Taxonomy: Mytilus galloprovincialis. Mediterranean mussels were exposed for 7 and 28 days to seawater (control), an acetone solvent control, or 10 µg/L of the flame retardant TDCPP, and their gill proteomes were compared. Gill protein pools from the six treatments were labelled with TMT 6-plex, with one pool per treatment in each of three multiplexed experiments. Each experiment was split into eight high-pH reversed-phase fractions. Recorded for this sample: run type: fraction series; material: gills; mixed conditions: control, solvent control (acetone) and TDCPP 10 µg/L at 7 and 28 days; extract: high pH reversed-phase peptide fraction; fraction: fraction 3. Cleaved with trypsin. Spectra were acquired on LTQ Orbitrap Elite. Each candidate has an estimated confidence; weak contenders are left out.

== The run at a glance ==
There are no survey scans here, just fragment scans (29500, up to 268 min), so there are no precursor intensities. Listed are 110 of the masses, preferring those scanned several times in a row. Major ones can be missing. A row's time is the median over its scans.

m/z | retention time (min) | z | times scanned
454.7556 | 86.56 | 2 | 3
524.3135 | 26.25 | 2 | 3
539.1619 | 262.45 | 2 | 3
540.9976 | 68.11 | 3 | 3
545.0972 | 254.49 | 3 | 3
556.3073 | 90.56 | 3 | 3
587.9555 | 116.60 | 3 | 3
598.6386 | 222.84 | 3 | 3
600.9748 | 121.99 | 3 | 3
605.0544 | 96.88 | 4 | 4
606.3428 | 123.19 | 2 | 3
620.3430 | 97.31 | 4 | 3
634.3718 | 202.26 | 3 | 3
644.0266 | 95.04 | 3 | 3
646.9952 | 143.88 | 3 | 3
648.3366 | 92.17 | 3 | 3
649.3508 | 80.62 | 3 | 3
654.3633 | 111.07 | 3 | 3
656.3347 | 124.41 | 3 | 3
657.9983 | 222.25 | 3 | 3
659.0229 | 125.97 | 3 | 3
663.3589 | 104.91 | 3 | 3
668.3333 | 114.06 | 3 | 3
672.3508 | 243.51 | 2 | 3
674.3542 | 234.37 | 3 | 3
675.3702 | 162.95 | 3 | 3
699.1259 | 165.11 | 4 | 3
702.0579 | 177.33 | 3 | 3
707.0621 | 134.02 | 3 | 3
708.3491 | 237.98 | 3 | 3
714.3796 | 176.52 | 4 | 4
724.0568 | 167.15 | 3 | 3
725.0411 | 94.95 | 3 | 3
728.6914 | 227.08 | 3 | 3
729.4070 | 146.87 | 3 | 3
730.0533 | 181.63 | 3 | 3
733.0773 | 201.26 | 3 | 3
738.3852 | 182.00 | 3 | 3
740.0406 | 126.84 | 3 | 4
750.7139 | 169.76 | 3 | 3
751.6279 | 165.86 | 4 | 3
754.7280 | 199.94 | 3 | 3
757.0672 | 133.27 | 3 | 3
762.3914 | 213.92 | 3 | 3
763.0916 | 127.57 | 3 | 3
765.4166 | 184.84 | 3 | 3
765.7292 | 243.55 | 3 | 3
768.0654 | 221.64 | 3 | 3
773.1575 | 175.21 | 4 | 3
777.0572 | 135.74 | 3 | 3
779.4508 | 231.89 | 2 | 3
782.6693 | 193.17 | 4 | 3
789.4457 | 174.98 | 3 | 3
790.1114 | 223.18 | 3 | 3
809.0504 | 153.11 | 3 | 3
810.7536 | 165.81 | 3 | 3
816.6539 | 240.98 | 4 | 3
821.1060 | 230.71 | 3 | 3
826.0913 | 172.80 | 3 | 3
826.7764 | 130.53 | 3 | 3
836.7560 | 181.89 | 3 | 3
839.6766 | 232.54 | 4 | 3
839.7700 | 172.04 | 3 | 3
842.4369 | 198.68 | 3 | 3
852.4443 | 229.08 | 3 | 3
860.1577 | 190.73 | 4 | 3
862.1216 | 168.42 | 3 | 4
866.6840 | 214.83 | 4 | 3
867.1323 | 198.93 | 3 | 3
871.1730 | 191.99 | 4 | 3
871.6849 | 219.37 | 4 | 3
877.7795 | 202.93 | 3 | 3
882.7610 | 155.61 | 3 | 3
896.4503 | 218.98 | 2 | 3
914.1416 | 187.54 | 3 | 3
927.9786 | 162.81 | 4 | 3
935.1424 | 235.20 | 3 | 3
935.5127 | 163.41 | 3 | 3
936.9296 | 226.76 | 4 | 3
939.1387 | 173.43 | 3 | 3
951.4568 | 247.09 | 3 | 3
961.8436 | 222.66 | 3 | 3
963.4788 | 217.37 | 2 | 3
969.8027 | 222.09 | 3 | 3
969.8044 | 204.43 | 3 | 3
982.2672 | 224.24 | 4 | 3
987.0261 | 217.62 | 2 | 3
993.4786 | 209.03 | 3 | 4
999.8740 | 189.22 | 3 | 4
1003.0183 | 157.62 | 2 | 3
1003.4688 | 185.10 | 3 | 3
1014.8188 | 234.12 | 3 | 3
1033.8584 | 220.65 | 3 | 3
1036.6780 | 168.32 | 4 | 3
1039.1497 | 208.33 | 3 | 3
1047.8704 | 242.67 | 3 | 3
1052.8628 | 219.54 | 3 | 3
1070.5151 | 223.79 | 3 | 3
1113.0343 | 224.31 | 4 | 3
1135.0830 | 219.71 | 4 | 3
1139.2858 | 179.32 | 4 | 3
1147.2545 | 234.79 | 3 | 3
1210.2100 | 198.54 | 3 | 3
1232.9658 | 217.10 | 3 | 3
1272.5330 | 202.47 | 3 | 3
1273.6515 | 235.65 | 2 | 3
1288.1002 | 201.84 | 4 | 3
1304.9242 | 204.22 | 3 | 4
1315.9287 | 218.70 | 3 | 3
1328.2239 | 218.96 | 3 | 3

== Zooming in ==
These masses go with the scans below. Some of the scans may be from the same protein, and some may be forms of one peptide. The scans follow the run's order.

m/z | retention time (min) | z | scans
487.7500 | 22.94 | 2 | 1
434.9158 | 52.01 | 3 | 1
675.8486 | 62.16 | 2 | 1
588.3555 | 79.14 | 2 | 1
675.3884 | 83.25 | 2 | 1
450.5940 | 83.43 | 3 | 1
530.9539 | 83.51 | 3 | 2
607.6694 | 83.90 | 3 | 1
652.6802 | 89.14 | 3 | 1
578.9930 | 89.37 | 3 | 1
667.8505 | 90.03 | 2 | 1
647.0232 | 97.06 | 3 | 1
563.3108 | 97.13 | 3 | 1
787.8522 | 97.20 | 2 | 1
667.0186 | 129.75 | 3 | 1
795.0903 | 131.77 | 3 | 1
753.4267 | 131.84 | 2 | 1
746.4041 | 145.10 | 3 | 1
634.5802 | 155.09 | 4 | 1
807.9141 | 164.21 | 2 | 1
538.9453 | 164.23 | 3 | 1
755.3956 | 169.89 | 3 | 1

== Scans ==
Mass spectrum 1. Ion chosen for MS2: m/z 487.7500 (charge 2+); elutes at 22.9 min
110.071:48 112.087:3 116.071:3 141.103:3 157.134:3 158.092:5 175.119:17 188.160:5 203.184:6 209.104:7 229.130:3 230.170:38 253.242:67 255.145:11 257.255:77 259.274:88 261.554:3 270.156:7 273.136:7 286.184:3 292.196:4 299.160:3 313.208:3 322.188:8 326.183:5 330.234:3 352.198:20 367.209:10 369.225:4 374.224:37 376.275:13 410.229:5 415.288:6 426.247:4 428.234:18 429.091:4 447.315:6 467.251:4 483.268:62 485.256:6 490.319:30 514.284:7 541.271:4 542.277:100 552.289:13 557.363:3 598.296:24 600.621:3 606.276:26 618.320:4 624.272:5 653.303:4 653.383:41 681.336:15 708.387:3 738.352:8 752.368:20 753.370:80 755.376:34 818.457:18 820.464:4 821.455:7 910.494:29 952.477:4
Proposed peptide: [TMT6plex]-M[Oxidation]DGGPPR 0.99
From: 40S ribosomal protein S26 (MGAL_10B021156, A0A8B6EK07)
What each peak is: imm R-NH3 112.087, y1-NH3 158.092, y1 175.119, whole tag 230.170, y2-NH3 255.145, y3-NH3 352.198, y3 369.225, y4 426.247, b2-CH4SO 428.234, y5 483.268, b3-CH4SO 485.256, b4-CH4SO 542.277, y6 598.296, b4 606.276

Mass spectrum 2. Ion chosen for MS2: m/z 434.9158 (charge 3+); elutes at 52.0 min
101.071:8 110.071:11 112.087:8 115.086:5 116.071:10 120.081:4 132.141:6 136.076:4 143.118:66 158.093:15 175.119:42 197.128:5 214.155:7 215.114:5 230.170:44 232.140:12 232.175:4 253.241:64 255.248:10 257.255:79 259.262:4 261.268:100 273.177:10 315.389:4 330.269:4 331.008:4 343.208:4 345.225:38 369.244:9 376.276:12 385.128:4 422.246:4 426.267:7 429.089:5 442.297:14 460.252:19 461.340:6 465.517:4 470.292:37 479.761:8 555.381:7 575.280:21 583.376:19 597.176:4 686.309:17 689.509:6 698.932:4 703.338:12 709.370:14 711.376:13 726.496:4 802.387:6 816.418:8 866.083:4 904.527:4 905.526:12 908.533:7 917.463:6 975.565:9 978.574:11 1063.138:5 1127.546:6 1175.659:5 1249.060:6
Proposed peptide: [TMT6plex]-RTLQDDIGR 0.99
From: Uncharacterized protein (MGAL_10B077567, A0A8B6HIV7)
What each peak is: imm Q 101.071, imm R-NH3 112.087, y1-NH3 158.093, y1 175.119, y2-NH3 215.114, whole tag 230.170, y2 232.140, y3 345.225, b5 2+ 422.246, y4 460.252, b2-NH3 470.292, b6 2+ 479.761, y5 575.280, b3-NH3 583.376, y6-NH3 686.309, y6 703.338, y7 816.418, y8 917.463

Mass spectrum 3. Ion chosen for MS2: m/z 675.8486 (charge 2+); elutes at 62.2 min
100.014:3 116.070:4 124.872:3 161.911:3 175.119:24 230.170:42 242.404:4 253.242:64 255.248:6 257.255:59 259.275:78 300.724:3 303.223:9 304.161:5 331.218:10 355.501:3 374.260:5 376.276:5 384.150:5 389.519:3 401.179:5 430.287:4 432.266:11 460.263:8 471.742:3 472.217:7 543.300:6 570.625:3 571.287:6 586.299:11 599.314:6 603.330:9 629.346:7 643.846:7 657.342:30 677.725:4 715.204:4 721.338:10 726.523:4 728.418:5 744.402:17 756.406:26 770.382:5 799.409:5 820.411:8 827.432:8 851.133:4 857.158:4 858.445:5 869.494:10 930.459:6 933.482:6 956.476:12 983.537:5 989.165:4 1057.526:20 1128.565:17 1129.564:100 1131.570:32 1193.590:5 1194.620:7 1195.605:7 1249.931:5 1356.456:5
Proposed peptide: [TMT6plex]-TEM[Oxidation]NVLNER 0.90
From: Uncharacterized protein (MGAL_10B077567, A0A8B6HIV7)
What each peak is: y1 175.119, whole tag 230.170, a1 303.223, y2 304.161, b1 331.218, y3-NH3 401.179, a2 432.266, b2 460.263, b3-CH4SO 543.300, p-CH4SO 2+ 643.846, b4-CH4SO 657.342, b4 721.338, y6 744.402, b5-CH4SO 756.406, b5 820.411, y7-CH4SO 827.432, b6-CH4SO 869.494, b6 933.482, y8-CH4SO 956.476, b7-CH4SO 983.537

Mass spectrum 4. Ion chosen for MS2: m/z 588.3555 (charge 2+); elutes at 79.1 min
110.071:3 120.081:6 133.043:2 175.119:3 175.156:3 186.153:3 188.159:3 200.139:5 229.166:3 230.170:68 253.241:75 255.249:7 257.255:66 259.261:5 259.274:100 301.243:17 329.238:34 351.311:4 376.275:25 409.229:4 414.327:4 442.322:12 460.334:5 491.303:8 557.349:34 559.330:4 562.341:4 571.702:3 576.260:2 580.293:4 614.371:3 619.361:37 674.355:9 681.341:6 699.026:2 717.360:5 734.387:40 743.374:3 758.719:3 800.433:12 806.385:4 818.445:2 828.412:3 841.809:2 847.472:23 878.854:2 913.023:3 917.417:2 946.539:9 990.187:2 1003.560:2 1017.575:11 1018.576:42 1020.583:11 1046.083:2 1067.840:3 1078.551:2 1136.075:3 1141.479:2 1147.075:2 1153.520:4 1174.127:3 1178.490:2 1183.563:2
Proposed peptide: [TMT6plex]-VIN[Deamidated]GADK[TMT6plex] 0.99
From: Uncharacterized protein (MGAL_10B077567, A0A8B6HIV7)
What each peak is: whole tag 230.170, a1 301.243, b1 329.238, y1 376.275, a2 414.327, b2 442.322, y2 491.303, b3 557.349, y3 562.341, b4 614.371, y4 619.361, y5-NH3 717.360, y5 734.387, b6 800.433, y6 847.472

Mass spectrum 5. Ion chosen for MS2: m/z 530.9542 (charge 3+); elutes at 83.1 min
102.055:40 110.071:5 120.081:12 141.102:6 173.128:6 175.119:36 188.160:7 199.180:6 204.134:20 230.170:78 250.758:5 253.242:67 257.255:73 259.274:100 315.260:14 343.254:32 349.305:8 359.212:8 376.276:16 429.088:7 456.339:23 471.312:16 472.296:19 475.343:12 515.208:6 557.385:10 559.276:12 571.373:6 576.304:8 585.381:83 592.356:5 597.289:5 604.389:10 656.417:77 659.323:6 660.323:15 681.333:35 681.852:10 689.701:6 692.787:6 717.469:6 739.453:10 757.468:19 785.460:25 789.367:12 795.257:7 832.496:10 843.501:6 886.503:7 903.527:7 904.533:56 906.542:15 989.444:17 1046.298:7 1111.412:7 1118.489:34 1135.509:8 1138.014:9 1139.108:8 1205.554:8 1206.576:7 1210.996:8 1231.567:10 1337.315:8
Proposed peptide: [TMT6plex]-LLEAEETNMRR 0.99
From: Uncharacterized protein (MGAL_10B077567, A0A8B6HIV7)
What each peak is: imm E 102.055, y1 175.119, whole tag 230.170, a1 315.260, b1 343.254, b2 456.339, a3 557.385, y4-NH3 559.276, y4 576.304, b3 585.381, b4 656.417, y5-NH3 660.323, a5 757.468, b5 785.460, y6-NH3 789.367, y8-NH3 989.444, y9-NH3 1118.489, y9 1135.509, y10-NH3 1231.567

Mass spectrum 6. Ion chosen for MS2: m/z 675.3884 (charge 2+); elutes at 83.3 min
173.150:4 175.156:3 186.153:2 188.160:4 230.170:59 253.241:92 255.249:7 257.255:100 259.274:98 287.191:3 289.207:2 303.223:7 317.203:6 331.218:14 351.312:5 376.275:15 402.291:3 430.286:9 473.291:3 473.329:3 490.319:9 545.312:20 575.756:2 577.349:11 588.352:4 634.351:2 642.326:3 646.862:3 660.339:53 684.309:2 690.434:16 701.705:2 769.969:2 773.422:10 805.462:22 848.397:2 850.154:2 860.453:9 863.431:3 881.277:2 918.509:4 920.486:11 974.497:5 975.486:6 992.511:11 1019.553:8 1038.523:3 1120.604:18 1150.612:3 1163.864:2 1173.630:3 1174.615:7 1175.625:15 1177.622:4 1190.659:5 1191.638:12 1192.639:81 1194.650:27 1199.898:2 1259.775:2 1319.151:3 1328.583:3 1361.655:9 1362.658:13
Proposed peptide: [TMT6plex]-TVDDLSNK[TMT6plex] 0.99
From: Uncharacterized protein (MGAL_10B077567, A0A8B6HIV7)
What each peak is: whole tag 230.170, a1 303.223, b1 331.218, y1 376.275, a2 402.291, b2 430.286, y2-NH3 473.291, y2 490.319, b3 545.312, y3 577.349, b4-H2O 642.326, b4 660.339, y4 690.434, b5 773.422, y5 805.462, b6 860.453, y6 920.486, b7 974.497, y7 1019.553

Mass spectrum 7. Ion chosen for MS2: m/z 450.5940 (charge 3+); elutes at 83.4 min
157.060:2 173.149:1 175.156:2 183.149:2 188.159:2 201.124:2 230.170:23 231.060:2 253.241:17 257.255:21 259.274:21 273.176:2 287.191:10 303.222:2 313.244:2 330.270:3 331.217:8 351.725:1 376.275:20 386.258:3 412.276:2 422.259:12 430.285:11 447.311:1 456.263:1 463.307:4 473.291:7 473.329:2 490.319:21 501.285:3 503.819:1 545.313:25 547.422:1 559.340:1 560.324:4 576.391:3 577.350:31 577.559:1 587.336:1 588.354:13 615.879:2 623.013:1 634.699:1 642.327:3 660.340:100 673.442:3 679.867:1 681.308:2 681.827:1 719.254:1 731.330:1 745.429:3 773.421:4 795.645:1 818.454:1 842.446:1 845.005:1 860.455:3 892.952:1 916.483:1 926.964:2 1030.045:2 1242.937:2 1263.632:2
The same neutral mass as scan 6, in a different charge state and at about the same time. Recurring here: that scan's b2, b3, b4, b5, b6, y1, y2 and y3.
Proposed peptide: [TMT6plex]-TVDDLSNK[TMT6plex] 0.99
From: Uncharacterized protein (MGAL_10B077567, A0A8B6HIV7)
What each peak is: internal LS 201.124, whole tag 230.170, internal DD 231.060, a1 303.222, b1 331.217, y1 376.275, b2-H2O 412.276, b2 430.285, y2-NH3 473.291, y2 490.319, b3 545.313, y3-H2O 559.340, y3-NH3 560.324, y3 577.350, b4-H2O 642.327, b4 660.340, a5 745.429, b5 773.421, b6-H2O 842.446, b6 860.455

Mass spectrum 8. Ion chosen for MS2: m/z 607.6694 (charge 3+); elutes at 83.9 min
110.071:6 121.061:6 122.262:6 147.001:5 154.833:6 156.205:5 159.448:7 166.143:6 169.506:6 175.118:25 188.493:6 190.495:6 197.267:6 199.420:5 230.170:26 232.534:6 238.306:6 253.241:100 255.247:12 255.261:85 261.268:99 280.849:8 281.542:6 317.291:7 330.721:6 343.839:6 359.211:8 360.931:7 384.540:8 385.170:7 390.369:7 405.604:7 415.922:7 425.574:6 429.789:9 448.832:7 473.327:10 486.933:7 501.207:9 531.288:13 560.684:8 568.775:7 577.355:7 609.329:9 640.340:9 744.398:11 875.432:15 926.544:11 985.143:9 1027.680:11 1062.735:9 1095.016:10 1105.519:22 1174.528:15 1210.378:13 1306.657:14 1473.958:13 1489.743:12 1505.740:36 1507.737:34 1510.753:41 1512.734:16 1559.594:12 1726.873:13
Proposed peptide: [TMT6plex]-EK[TMT6plex]TEMNVLNER 0.90
From: Uncharacterized protein (MGAL_10B077567, A0A8B6HIV7)
What each peak is: y1 175.118, whole tag 230.170, b1 359.211, y4 531.288, y6 744.398, y7 875.432, y9 1105.519

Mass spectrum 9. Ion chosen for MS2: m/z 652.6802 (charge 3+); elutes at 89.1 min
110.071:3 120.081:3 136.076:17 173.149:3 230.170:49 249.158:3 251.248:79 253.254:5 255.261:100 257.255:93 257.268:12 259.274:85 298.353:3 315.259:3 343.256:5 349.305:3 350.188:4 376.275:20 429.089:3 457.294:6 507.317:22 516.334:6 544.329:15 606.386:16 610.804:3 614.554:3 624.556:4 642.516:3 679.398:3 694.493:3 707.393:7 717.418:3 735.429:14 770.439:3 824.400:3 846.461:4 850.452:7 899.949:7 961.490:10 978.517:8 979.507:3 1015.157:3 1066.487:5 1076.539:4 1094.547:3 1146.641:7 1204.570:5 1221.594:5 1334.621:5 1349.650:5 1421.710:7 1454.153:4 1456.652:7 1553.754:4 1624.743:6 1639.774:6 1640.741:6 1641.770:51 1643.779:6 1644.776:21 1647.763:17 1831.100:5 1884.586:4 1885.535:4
Proposed peptide: [TMT6plex]-LNSYRDQDEVMK[TMT6plex] 0.99
From: VWFA domain-containing protein (MGAL_10B053114, A0A8B6EJF4)
What each peak is: imm Y 136.076, whole tag 230.170, a1 315.259, b1 343.256, y1 376.275, b2 457.294, y2 507.317, a3 516.334, b3 544.329, y3 606.386, a4 679.398, b4 707.393, y4-H2O 717.418, y4 735.429, b5-NH3 846.461, y5 850.452, b6-NH3 961.490, b6 978.517, b8-NH3 1204.570, b8 1221.594

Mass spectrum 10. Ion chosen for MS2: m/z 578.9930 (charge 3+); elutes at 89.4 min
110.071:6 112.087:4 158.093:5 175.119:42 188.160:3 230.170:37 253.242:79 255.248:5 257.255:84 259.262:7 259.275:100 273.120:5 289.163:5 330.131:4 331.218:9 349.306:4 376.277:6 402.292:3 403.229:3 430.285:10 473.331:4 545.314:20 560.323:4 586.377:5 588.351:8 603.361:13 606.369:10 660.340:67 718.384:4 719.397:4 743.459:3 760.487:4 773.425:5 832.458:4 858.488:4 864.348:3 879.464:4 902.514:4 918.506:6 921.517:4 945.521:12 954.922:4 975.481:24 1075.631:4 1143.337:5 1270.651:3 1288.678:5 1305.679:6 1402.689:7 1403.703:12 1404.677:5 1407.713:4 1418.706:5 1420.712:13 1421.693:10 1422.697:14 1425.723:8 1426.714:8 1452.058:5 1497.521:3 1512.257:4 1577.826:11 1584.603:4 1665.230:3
Against scan 6, the neutral mass is about 385.19 Da heavier. The peaks in common include that scan's b1, b2, b3, b4 and b5. Moved by the same mass: that scan's y4 to 1075.631 (y7 here), y6 to 1305.679 (y9 here).
Proposed peptide: [TMT6plex]-TVDDLSN[Deamidated]K[TMT6plex]IDR 0.99
From: Uncharacterized protein (MGAL_10B077567, A0A8B6HIV7)
What each peak is: imm R-NH3 112.087, y1-NH3 158.093, y1 175.119, whole tag 230.170, y2-NH3 273.120, internal VDD 330.131, b1 331.218, a2 402.292, y3 403.229, b2 430.285, b3 545.314, internal SN[Deamidated]K[TMT6plex] 560.323, internal N[Deamidated]K[TMT6plex]I 586.377, b4 660.340, y4-NH3 743.459, y4 760.487, b5 773.425, y5-NH3 858.488, y6-NH3 945.521, b7 975.481, y7 1075.631, y9 1305.679

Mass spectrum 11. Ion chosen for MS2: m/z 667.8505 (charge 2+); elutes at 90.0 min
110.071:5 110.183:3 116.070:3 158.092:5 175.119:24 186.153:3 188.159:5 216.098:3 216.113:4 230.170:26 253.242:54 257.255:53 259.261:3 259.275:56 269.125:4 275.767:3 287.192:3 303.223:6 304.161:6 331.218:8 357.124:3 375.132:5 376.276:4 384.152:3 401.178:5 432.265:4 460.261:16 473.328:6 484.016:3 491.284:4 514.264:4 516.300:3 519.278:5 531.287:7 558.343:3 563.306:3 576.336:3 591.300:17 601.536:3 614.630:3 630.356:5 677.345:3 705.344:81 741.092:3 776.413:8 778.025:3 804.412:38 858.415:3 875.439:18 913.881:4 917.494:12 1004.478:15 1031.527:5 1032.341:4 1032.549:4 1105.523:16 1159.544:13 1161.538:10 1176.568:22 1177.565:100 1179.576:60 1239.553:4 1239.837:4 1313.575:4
Compared with scan 3, the neutral mass is about 16.00 Da lighter. Shared peaks include that scan's b1, b2, y1 and y2. Moved by the same mass: scan 3's b4 to 705.344, b5 to 804.412, b6 to 917.494.
Proposed peptide: [TMT6plex]-TEMNVLNER 0.99
From: Uncharacterized protein (MGAL_10B077567, A0A8B6HIV7)
What each peak is: y1-NH3 158.092, y1 175.119, whole tag 230.170, a1 303.223, y2 304.161, b1 331.218, internal EMN-H2O 357.124, internal EMN 375.132, y3-NH3 401.178, a2 432.265, b2 460.261, y4-NH3 514.264, y4 531.287, a3 563.306, b3 591.300, y5 630.356, a4 677.345, b4 705.344, a5 776.413, b5 804.412, y7-NH3 858.415, y7 875.439, b6 917.494, y8 1004.478

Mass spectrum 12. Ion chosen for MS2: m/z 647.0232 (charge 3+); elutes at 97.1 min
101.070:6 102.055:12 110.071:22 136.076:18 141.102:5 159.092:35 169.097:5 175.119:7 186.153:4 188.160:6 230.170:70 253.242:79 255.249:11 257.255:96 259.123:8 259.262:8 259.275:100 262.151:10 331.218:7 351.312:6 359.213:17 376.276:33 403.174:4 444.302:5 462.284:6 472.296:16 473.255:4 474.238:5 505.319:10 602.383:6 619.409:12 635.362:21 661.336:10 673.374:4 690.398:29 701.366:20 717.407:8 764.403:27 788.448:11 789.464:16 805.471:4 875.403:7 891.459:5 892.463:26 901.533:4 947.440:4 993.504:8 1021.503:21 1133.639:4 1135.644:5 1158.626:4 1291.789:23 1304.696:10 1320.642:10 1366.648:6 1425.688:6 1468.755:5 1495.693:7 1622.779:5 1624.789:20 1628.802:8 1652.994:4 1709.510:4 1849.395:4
Proposed peptide: [TMT6plex]-ELYEQEIADSRK[TMT6plex] 0.99
From: Uncharacterized protein (MGAL_10B077567, A0A8B6HIV7)
What each peak is: imm Q 101.070, imm E 102.055, imm Y 136.076, whole tag 230.170, a1 331.218, b1 359.213, y1 376.276, a2 444.302, b2 472.296, y3-NH3 602.383, y3 619.409, b3 635.362, y4-NH3 717.407, b4 764.403, y5-NH3 788.448, y5 805.471, b5 892.463, y6-NH3 901.533, a6 993.504, b6 1021.503, y8-NH3 1158.626, y9 1304.696, b9 1320.642

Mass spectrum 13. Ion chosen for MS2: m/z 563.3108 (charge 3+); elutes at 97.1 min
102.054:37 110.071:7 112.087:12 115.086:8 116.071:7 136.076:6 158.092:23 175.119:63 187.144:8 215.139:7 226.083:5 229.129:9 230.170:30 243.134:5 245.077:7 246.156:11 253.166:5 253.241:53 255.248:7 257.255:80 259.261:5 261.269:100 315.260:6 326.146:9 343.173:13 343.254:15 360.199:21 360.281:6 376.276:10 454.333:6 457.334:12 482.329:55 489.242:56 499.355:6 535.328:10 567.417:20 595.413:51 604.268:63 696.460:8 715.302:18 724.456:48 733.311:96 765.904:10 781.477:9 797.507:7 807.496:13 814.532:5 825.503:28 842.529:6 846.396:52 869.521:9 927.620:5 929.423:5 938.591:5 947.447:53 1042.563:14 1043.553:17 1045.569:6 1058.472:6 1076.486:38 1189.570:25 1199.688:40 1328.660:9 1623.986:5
Proposed peptide: [TMT6plex]-LRIETLEDENAR 0.99
From: Uncharacterized protein (MGAL_10B077567, A0A8B6HIV7)
What each peak is: imm E 102.054, imm R-NH3 112.087, y1-NH3 158.092, y1 175.119, internal TL-CO 187.144, internal TL 215.139, y2-NH3 229.129, whole tag 230.170, internal IE 243.134, internal ED 245.077, y2 246.156, a1 315.260, y3-NH3 343.173, b1 343.254, y3 360.199, b2-NH3 482.329, y4 489.242, b2 499.355, b3-NH3 595.413, y5 604.268, y6-H2O 715.302, b4-NH3 724.456, y6 733.311, a5 814.532, b5-NH3 825.503, b5 842.529, y7 846.396, b6-NH3 938.591, y8 947.447, y9-H2O 1058.472, y9 1076.486, y10 1189.570, b8 1199.688

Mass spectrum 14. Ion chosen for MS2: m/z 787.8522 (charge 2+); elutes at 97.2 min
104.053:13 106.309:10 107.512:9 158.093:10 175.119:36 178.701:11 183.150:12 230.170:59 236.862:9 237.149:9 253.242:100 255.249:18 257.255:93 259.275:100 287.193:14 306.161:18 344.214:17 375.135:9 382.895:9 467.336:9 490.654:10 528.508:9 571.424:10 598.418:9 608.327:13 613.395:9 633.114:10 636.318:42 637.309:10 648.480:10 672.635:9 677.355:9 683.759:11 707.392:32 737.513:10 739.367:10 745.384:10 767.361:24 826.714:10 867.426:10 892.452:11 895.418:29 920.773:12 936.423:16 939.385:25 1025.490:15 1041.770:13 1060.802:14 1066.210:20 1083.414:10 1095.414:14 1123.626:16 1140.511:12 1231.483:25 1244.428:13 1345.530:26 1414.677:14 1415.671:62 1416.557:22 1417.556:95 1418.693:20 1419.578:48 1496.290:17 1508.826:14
Proposed peptide: [TMT6plex]-NYEMQMNEMR 0.99
From: Uncharacterized protein (MGAL_10B077567, A0A8B6HIV7)
What each peak is: imm M 104.053, y1-NH3 158.093, y1 175.119, whole tag 230.170, y2 306.161, b1 344.214, a3 608.327, b3 636.318, a4 739.367, b4 767.361, a5 867.426, b5 895.418, y7 939.385, b7 1140.511, y9 1231.483

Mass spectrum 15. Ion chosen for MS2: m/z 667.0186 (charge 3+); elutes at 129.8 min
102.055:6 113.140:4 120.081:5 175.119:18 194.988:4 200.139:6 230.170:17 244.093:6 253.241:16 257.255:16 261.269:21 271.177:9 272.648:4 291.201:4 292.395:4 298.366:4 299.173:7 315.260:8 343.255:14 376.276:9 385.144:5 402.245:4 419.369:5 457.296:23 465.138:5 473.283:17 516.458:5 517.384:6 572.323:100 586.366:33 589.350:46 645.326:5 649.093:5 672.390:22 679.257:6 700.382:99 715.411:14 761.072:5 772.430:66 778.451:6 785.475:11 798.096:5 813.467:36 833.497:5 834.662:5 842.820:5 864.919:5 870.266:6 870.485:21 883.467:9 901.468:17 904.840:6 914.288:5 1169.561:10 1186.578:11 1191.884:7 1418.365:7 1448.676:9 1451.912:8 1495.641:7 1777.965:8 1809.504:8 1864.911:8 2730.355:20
Proposed peptide: [TMT6plex]-LNDQLGNNEGELANLR 0.99
From: Uncharacterized protein (MGAL_10B077567, A0A8B6HIV7)
What each peak is: imm E 102.055, y1 175.119, whole tag 230.170, internal DQ 244.093, y2-NH3 271.177, internal QLG 299.173, a1 315.260, b1 343.255, y3 402.245, b2 457.296, y4 473.283, b3 572.323, y5 586.366, a4 672.390, b4 700.382, y6 715.411, y7 772.430, a5 785.475, b5 813.467, b6 870.485, y8-H2O 883.467, y8 901.468, y11-NH3 1169.561, y11 1186.578

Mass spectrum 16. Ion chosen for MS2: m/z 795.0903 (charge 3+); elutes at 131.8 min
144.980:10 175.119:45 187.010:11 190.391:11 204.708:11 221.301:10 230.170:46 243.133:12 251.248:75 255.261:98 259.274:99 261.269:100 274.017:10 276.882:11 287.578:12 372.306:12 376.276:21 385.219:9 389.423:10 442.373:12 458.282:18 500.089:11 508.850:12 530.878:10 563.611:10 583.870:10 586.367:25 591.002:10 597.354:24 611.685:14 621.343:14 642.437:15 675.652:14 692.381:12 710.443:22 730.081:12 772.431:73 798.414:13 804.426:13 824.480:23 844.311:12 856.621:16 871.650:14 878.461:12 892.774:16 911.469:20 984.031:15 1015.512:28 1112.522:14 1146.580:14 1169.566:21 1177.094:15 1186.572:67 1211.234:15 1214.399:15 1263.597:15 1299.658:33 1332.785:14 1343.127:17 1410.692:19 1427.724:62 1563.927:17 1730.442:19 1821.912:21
Compared with scan 15, this peptide measures about 384.22 Da heavier. The peaks in common include scan 15's y1, y5, y7 and y11.
Proposed peptide: [TMT6plex]-IDRLNDQLGNNEGELANLR 0.90
From: Uncharacterized protein (MGAL_10B077567, A0A8B6HIV7)
What each peak is: y1 175.119, whole tag 230.170, y3-NH3 385.219, b2 458.282, y5 586.367, b3-NH3 597.354, b4-NH3 710.443, y7 772.431, b5-NH3 824.480, y9 1015.512, y10-NH3 1112.522, y11-NH3 1169.566, y11 1186.572, y12 1299.658, y13-NH3 1410.692, y13 1427.724

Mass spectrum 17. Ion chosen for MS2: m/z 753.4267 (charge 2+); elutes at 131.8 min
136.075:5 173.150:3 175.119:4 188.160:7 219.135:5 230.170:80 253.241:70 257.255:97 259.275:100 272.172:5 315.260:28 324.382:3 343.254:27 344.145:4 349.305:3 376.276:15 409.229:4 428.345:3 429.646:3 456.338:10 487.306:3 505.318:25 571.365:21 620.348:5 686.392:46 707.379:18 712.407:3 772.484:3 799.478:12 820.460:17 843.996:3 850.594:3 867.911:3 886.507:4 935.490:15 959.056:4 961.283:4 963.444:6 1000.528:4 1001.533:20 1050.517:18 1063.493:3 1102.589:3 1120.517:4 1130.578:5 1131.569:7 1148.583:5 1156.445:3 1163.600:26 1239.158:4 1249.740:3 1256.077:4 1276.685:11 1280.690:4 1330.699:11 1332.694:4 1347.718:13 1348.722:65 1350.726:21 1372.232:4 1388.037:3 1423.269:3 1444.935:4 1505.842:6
Proposed peptide: [TMT6plex]-IIDDLSDEK[TMT6plex] 0.99
From: Uncharacterized protein (MGAL_10B077567, A0A8B6HIV7)
What each peak is: whole tag 230.170, a1 315.260, b1 343.254, internal IDD 344.145, y1 376.276, a2 428.345, b2 456.338, y2-H2O 487.306, y2 505.318, b3 571.365, y3 620.348, b4 686.392, y4 707.379, b5 799.478, y5 820.460, b6 886.507, y6 935.490, b7 1001.533, y7 1050.517, a8 1102.589, b8 1130.578, y8 1163.600, p 1505.842

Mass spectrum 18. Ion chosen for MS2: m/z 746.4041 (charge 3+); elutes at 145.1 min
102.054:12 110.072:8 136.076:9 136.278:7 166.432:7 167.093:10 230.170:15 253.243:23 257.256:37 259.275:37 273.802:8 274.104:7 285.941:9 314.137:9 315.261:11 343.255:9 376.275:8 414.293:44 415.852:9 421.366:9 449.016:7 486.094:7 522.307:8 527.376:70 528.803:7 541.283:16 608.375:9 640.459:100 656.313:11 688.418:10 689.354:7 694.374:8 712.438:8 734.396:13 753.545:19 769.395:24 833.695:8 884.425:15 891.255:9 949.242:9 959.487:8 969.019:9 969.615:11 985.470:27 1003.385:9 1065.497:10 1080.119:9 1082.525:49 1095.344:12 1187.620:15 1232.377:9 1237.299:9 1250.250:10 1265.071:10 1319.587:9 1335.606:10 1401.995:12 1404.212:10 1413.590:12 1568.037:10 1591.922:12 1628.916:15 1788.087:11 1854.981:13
Proposed peptide: [TMT6plex]-IAIIITDGEPTDIDATH[Carbamidomethyl]R 0.70
From: VWFA domain-containing protein (MGAL_10B053114, A0A8B6EJF4), if the peptide is right
What each peak is: imm E 102.054, imm H 110.072, whole tag 230.170, internal TDG 274.104, internal PTD 314.137, a1 315.261, b1 343.255, b2 414.293, b3 527.376, y4 541.283, b4 640.459, y5 656.313, b5 753.545, y6 769.395, y7 884.425, b7 969.615, y8 985.470, y9-NH3 1065.497, y9 1082.525

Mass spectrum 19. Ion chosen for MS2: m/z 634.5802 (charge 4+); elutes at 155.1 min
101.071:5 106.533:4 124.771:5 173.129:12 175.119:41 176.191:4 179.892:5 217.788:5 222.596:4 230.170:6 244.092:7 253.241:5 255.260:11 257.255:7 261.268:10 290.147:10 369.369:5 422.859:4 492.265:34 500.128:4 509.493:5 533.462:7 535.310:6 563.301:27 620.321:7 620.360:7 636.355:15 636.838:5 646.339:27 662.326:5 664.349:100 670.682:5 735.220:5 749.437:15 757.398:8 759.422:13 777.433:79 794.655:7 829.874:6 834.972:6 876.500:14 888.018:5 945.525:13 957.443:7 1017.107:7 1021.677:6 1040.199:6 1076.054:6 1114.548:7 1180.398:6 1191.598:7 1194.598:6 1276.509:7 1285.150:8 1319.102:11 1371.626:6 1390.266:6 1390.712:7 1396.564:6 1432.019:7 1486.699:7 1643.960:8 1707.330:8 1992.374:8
Proposed peptide: [TMT6plex]-FDATLVSLQDQLEDERRDR 0.90
From: Uncharacterized protein (MGAL_10B077567, A0A8B6HIV7)
What each peak is: imm Q 101.071, y1 175.119, whole tag 230.170, internal QD 244.092, y2 290.147, b2 492.265, a3 535.310, b3 563.301, a4 636.355, b4-H2O 646.339, b4 664.349, a5 749.437, b5-H2O 759.422, b5 777.433, b6 876.500, b7-H2O 945.525, y7-H2O 957.443

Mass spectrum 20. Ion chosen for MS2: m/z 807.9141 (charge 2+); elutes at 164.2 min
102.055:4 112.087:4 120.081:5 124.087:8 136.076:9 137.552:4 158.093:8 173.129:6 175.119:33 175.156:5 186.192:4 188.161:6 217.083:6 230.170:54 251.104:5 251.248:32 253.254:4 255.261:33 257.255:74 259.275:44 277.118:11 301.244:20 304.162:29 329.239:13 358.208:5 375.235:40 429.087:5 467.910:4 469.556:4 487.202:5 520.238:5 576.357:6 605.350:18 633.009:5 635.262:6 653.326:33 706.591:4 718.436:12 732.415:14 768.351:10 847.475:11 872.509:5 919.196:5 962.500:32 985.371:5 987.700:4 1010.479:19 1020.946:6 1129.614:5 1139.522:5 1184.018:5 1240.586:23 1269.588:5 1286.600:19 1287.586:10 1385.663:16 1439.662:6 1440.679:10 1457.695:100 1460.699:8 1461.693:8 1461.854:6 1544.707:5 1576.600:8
Proposed peptide: [TMT6plex]-VFELEDYDSLR 0.99
From: VWFA domain-containing protein (MGAL_10B053114, A0A8B6EJF4)
What each peak is: imm E 102.055, imm R-NH3 112.087, imm F 120.081, imm Y 136.076, y1-NH3 158.093, y1 175.119, whole tag 230.170, a1 301.244, b1 329.239, y3-NH3 358.208, y3 375.235, internal ELED 487.202, b3 605.350, y5 653.326, b4 718.436, y6 768.351, b5 847.475, b6 962.500, y8 1010.479, y9 1139.522, b8 1240.586, y10 1286.600

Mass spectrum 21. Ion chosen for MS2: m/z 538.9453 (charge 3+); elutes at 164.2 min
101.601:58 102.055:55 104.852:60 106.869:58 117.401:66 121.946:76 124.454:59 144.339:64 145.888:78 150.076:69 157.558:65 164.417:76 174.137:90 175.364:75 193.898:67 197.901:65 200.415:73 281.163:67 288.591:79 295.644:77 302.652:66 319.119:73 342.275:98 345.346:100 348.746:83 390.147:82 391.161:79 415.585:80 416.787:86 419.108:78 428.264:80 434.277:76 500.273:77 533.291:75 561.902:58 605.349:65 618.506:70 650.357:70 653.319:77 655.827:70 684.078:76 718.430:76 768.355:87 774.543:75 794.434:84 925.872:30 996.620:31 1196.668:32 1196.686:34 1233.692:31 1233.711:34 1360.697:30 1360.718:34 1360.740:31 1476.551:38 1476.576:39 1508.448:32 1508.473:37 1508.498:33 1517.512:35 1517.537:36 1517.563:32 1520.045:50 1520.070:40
Same neutral mass as scan 20, at another charge and at about the same time. The peaks in common include scan 20's b3, b4, y5 and y6.
Proposed peptide: [TMT6plex]-VFELEDYDSLR 0.90
From: VWFA domain-containing protein (MGAL_10B053114, A0A8B6EJF4)
What each peak is: imm E 102.055, b3 605.349, y5 653.319, b4 718.430, y6 768.355

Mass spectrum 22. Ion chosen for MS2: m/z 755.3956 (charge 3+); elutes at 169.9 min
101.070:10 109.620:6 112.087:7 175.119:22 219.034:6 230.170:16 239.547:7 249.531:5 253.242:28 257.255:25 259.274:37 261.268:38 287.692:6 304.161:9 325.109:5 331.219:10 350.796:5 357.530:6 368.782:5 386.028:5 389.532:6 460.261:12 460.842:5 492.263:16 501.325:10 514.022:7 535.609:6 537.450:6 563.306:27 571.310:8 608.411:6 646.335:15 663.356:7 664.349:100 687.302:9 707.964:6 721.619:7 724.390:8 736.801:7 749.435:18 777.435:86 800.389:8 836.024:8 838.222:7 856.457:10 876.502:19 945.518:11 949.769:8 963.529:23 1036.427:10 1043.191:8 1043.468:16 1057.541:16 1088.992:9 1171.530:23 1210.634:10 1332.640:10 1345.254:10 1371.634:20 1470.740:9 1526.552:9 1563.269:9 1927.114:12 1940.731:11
Against scan 19, this peptide measures about 271.13 Da lighter. The peaks in common include that scan's b2, b3, b4, b5, b6 and y1.
Proposed peptide: [TMT6plex]-FDATLVSLQDQLEDERR 0.99
From: Uncharacterized protein (MGAL_10B077567, A0A8B6HIV7)
What each peak is: imm Q 101.070, imm R-NH3 112.087, y1 175.119, whole tag 230.170, y2 331.219, y3 460.261, b2 492.263, b3 563.306, b4-H2O 646.335, b4 664.349, y5-NH3 687.302, a5 749.435, b5 777.435, y6-NH3 800.389, b6 876.502, b7-H2O 945.518, b7 963.529, y8-NH3 1043.468, y9-NH3 1171.530, y11-NH3 1371.634

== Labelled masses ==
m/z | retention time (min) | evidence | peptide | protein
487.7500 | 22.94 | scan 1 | [TMT6plex]-M[Oxidation]DGGPPR | 40S ribosomal protein S26 (A0A8B6EK07)
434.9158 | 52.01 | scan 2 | [TMT6plex]-RTLQDDIGR | Uncharacterized protein (A0A8B6HIV7)
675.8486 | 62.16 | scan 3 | [TMT6plex]-TEM[Oxidation]NVLNER | Uncharacterized protein (A0A8B6HIV7)
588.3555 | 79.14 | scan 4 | [TMT6plex]-VIN[Deamidated]GADK[TMT6plex] | Uncharacterized protein (A0A8B6HIV7)
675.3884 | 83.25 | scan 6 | [TMT6plex]-TVDDLSNK[TMT6plex] | Uncharacterized protein (A0A8B6HIV7)
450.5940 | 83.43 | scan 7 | [TMT6plex]-TVDDLSNK[TMT6plex] | Uncharacterized protein (A0A8B6HIV7)
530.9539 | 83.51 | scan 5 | [TMT6plex]-LLEAEETNMRR | Uncharacterized protein (A0A8B6HIV7)
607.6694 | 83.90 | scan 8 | [TMT6plex]-EK[TMT6plex]TEMNVLNER | Uncharacterized protein (A0A8B6HIV7)
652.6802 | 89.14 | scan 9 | [TMT6plex]-LNSYRDQDEVMK[TMT6plex] | VWFA domain-containing protein (A0A8B6EJF4)
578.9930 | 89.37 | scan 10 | [TMT6plex]-TVDDLSN[Deamidated]K[TMT6plex]IDR | Uncharacterized protein (A0A8B6HIV7)
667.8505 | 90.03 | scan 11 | [TMT6plex]-TEMNVLNER | Uncharacterized protein (A0A8B6HIV7)
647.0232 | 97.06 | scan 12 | [TMT6plex]-ELYEQEIADSRK[TMT6plex] | Uncharacterized protein (A0A8B6HIV7)
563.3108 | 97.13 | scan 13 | [TMT6plex]-LRIETLEDENAR | Uncharacterized protein (A0A8B6HIV7)
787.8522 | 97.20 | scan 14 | [TMT6plex]-NYEMQMNEMR | Uncharacterized protein (A0A8B6HIV7)
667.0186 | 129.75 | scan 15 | [TMT6plex]-LNDQLGNNEGELANLR | Uncharacterized protein (A0A8B6HIV7)
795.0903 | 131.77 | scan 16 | [TMT6plex]-IDRLNDQLGNNEGELANLR | Uncharacterized protein (A0A8B6HIV7)
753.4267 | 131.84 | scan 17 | [TMT6plex]-IIDDLSDEK[TMT6plex] | Uncharacterized protein (A0A8B6HIV7)
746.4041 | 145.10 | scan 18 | [TMT6plex]-IAIIITDGEPTDIDATH[Carbamidomethyl]R (uncertain) | VWFA domain-containing protein (A0A8B6EJF4), if the peptide is right
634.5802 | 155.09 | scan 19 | [TMT6plex]-FDATLVSLQDQLEDERRDR | Uncharacterized protein (A0A8B6HIV7)
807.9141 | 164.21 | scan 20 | [TMT6plex]-VFELEDYDSLR | VWFA domain-containing protein (A0A8B6EJF4)
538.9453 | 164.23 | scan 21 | [TMT6plex]-VFELEDYDSLR | VWFA domain-containing protein (A0A8B6EJF4)
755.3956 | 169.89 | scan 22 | [TMT6plex]-FDATLVSLQDQLEDERR | Uncharacterized protein (A0A8B6HIV7)

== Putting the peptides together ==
- Scans 2, 3, 4, 5, 6, 7, 8, 10, 11, 12, 13, 14, 15, 16, 17, 19 and 22: 15 peptides of Uncharacterized protein (MGAL_10B077567, A0A8B6HIV7). These scans cover residues 81-91, 129-149, 152-170, 176-214, 220-228, 313-322, 426-436 and 519-525 of its 590 residues.
- Scans 9, 20 and 21: 2 peptides of VWFA domain-containing protein (MGAL_10B053114, A0A8B6EJF4). These scans cover residues 185-195 and 285-296 of its 432 residues. Scan 18 may belong here too.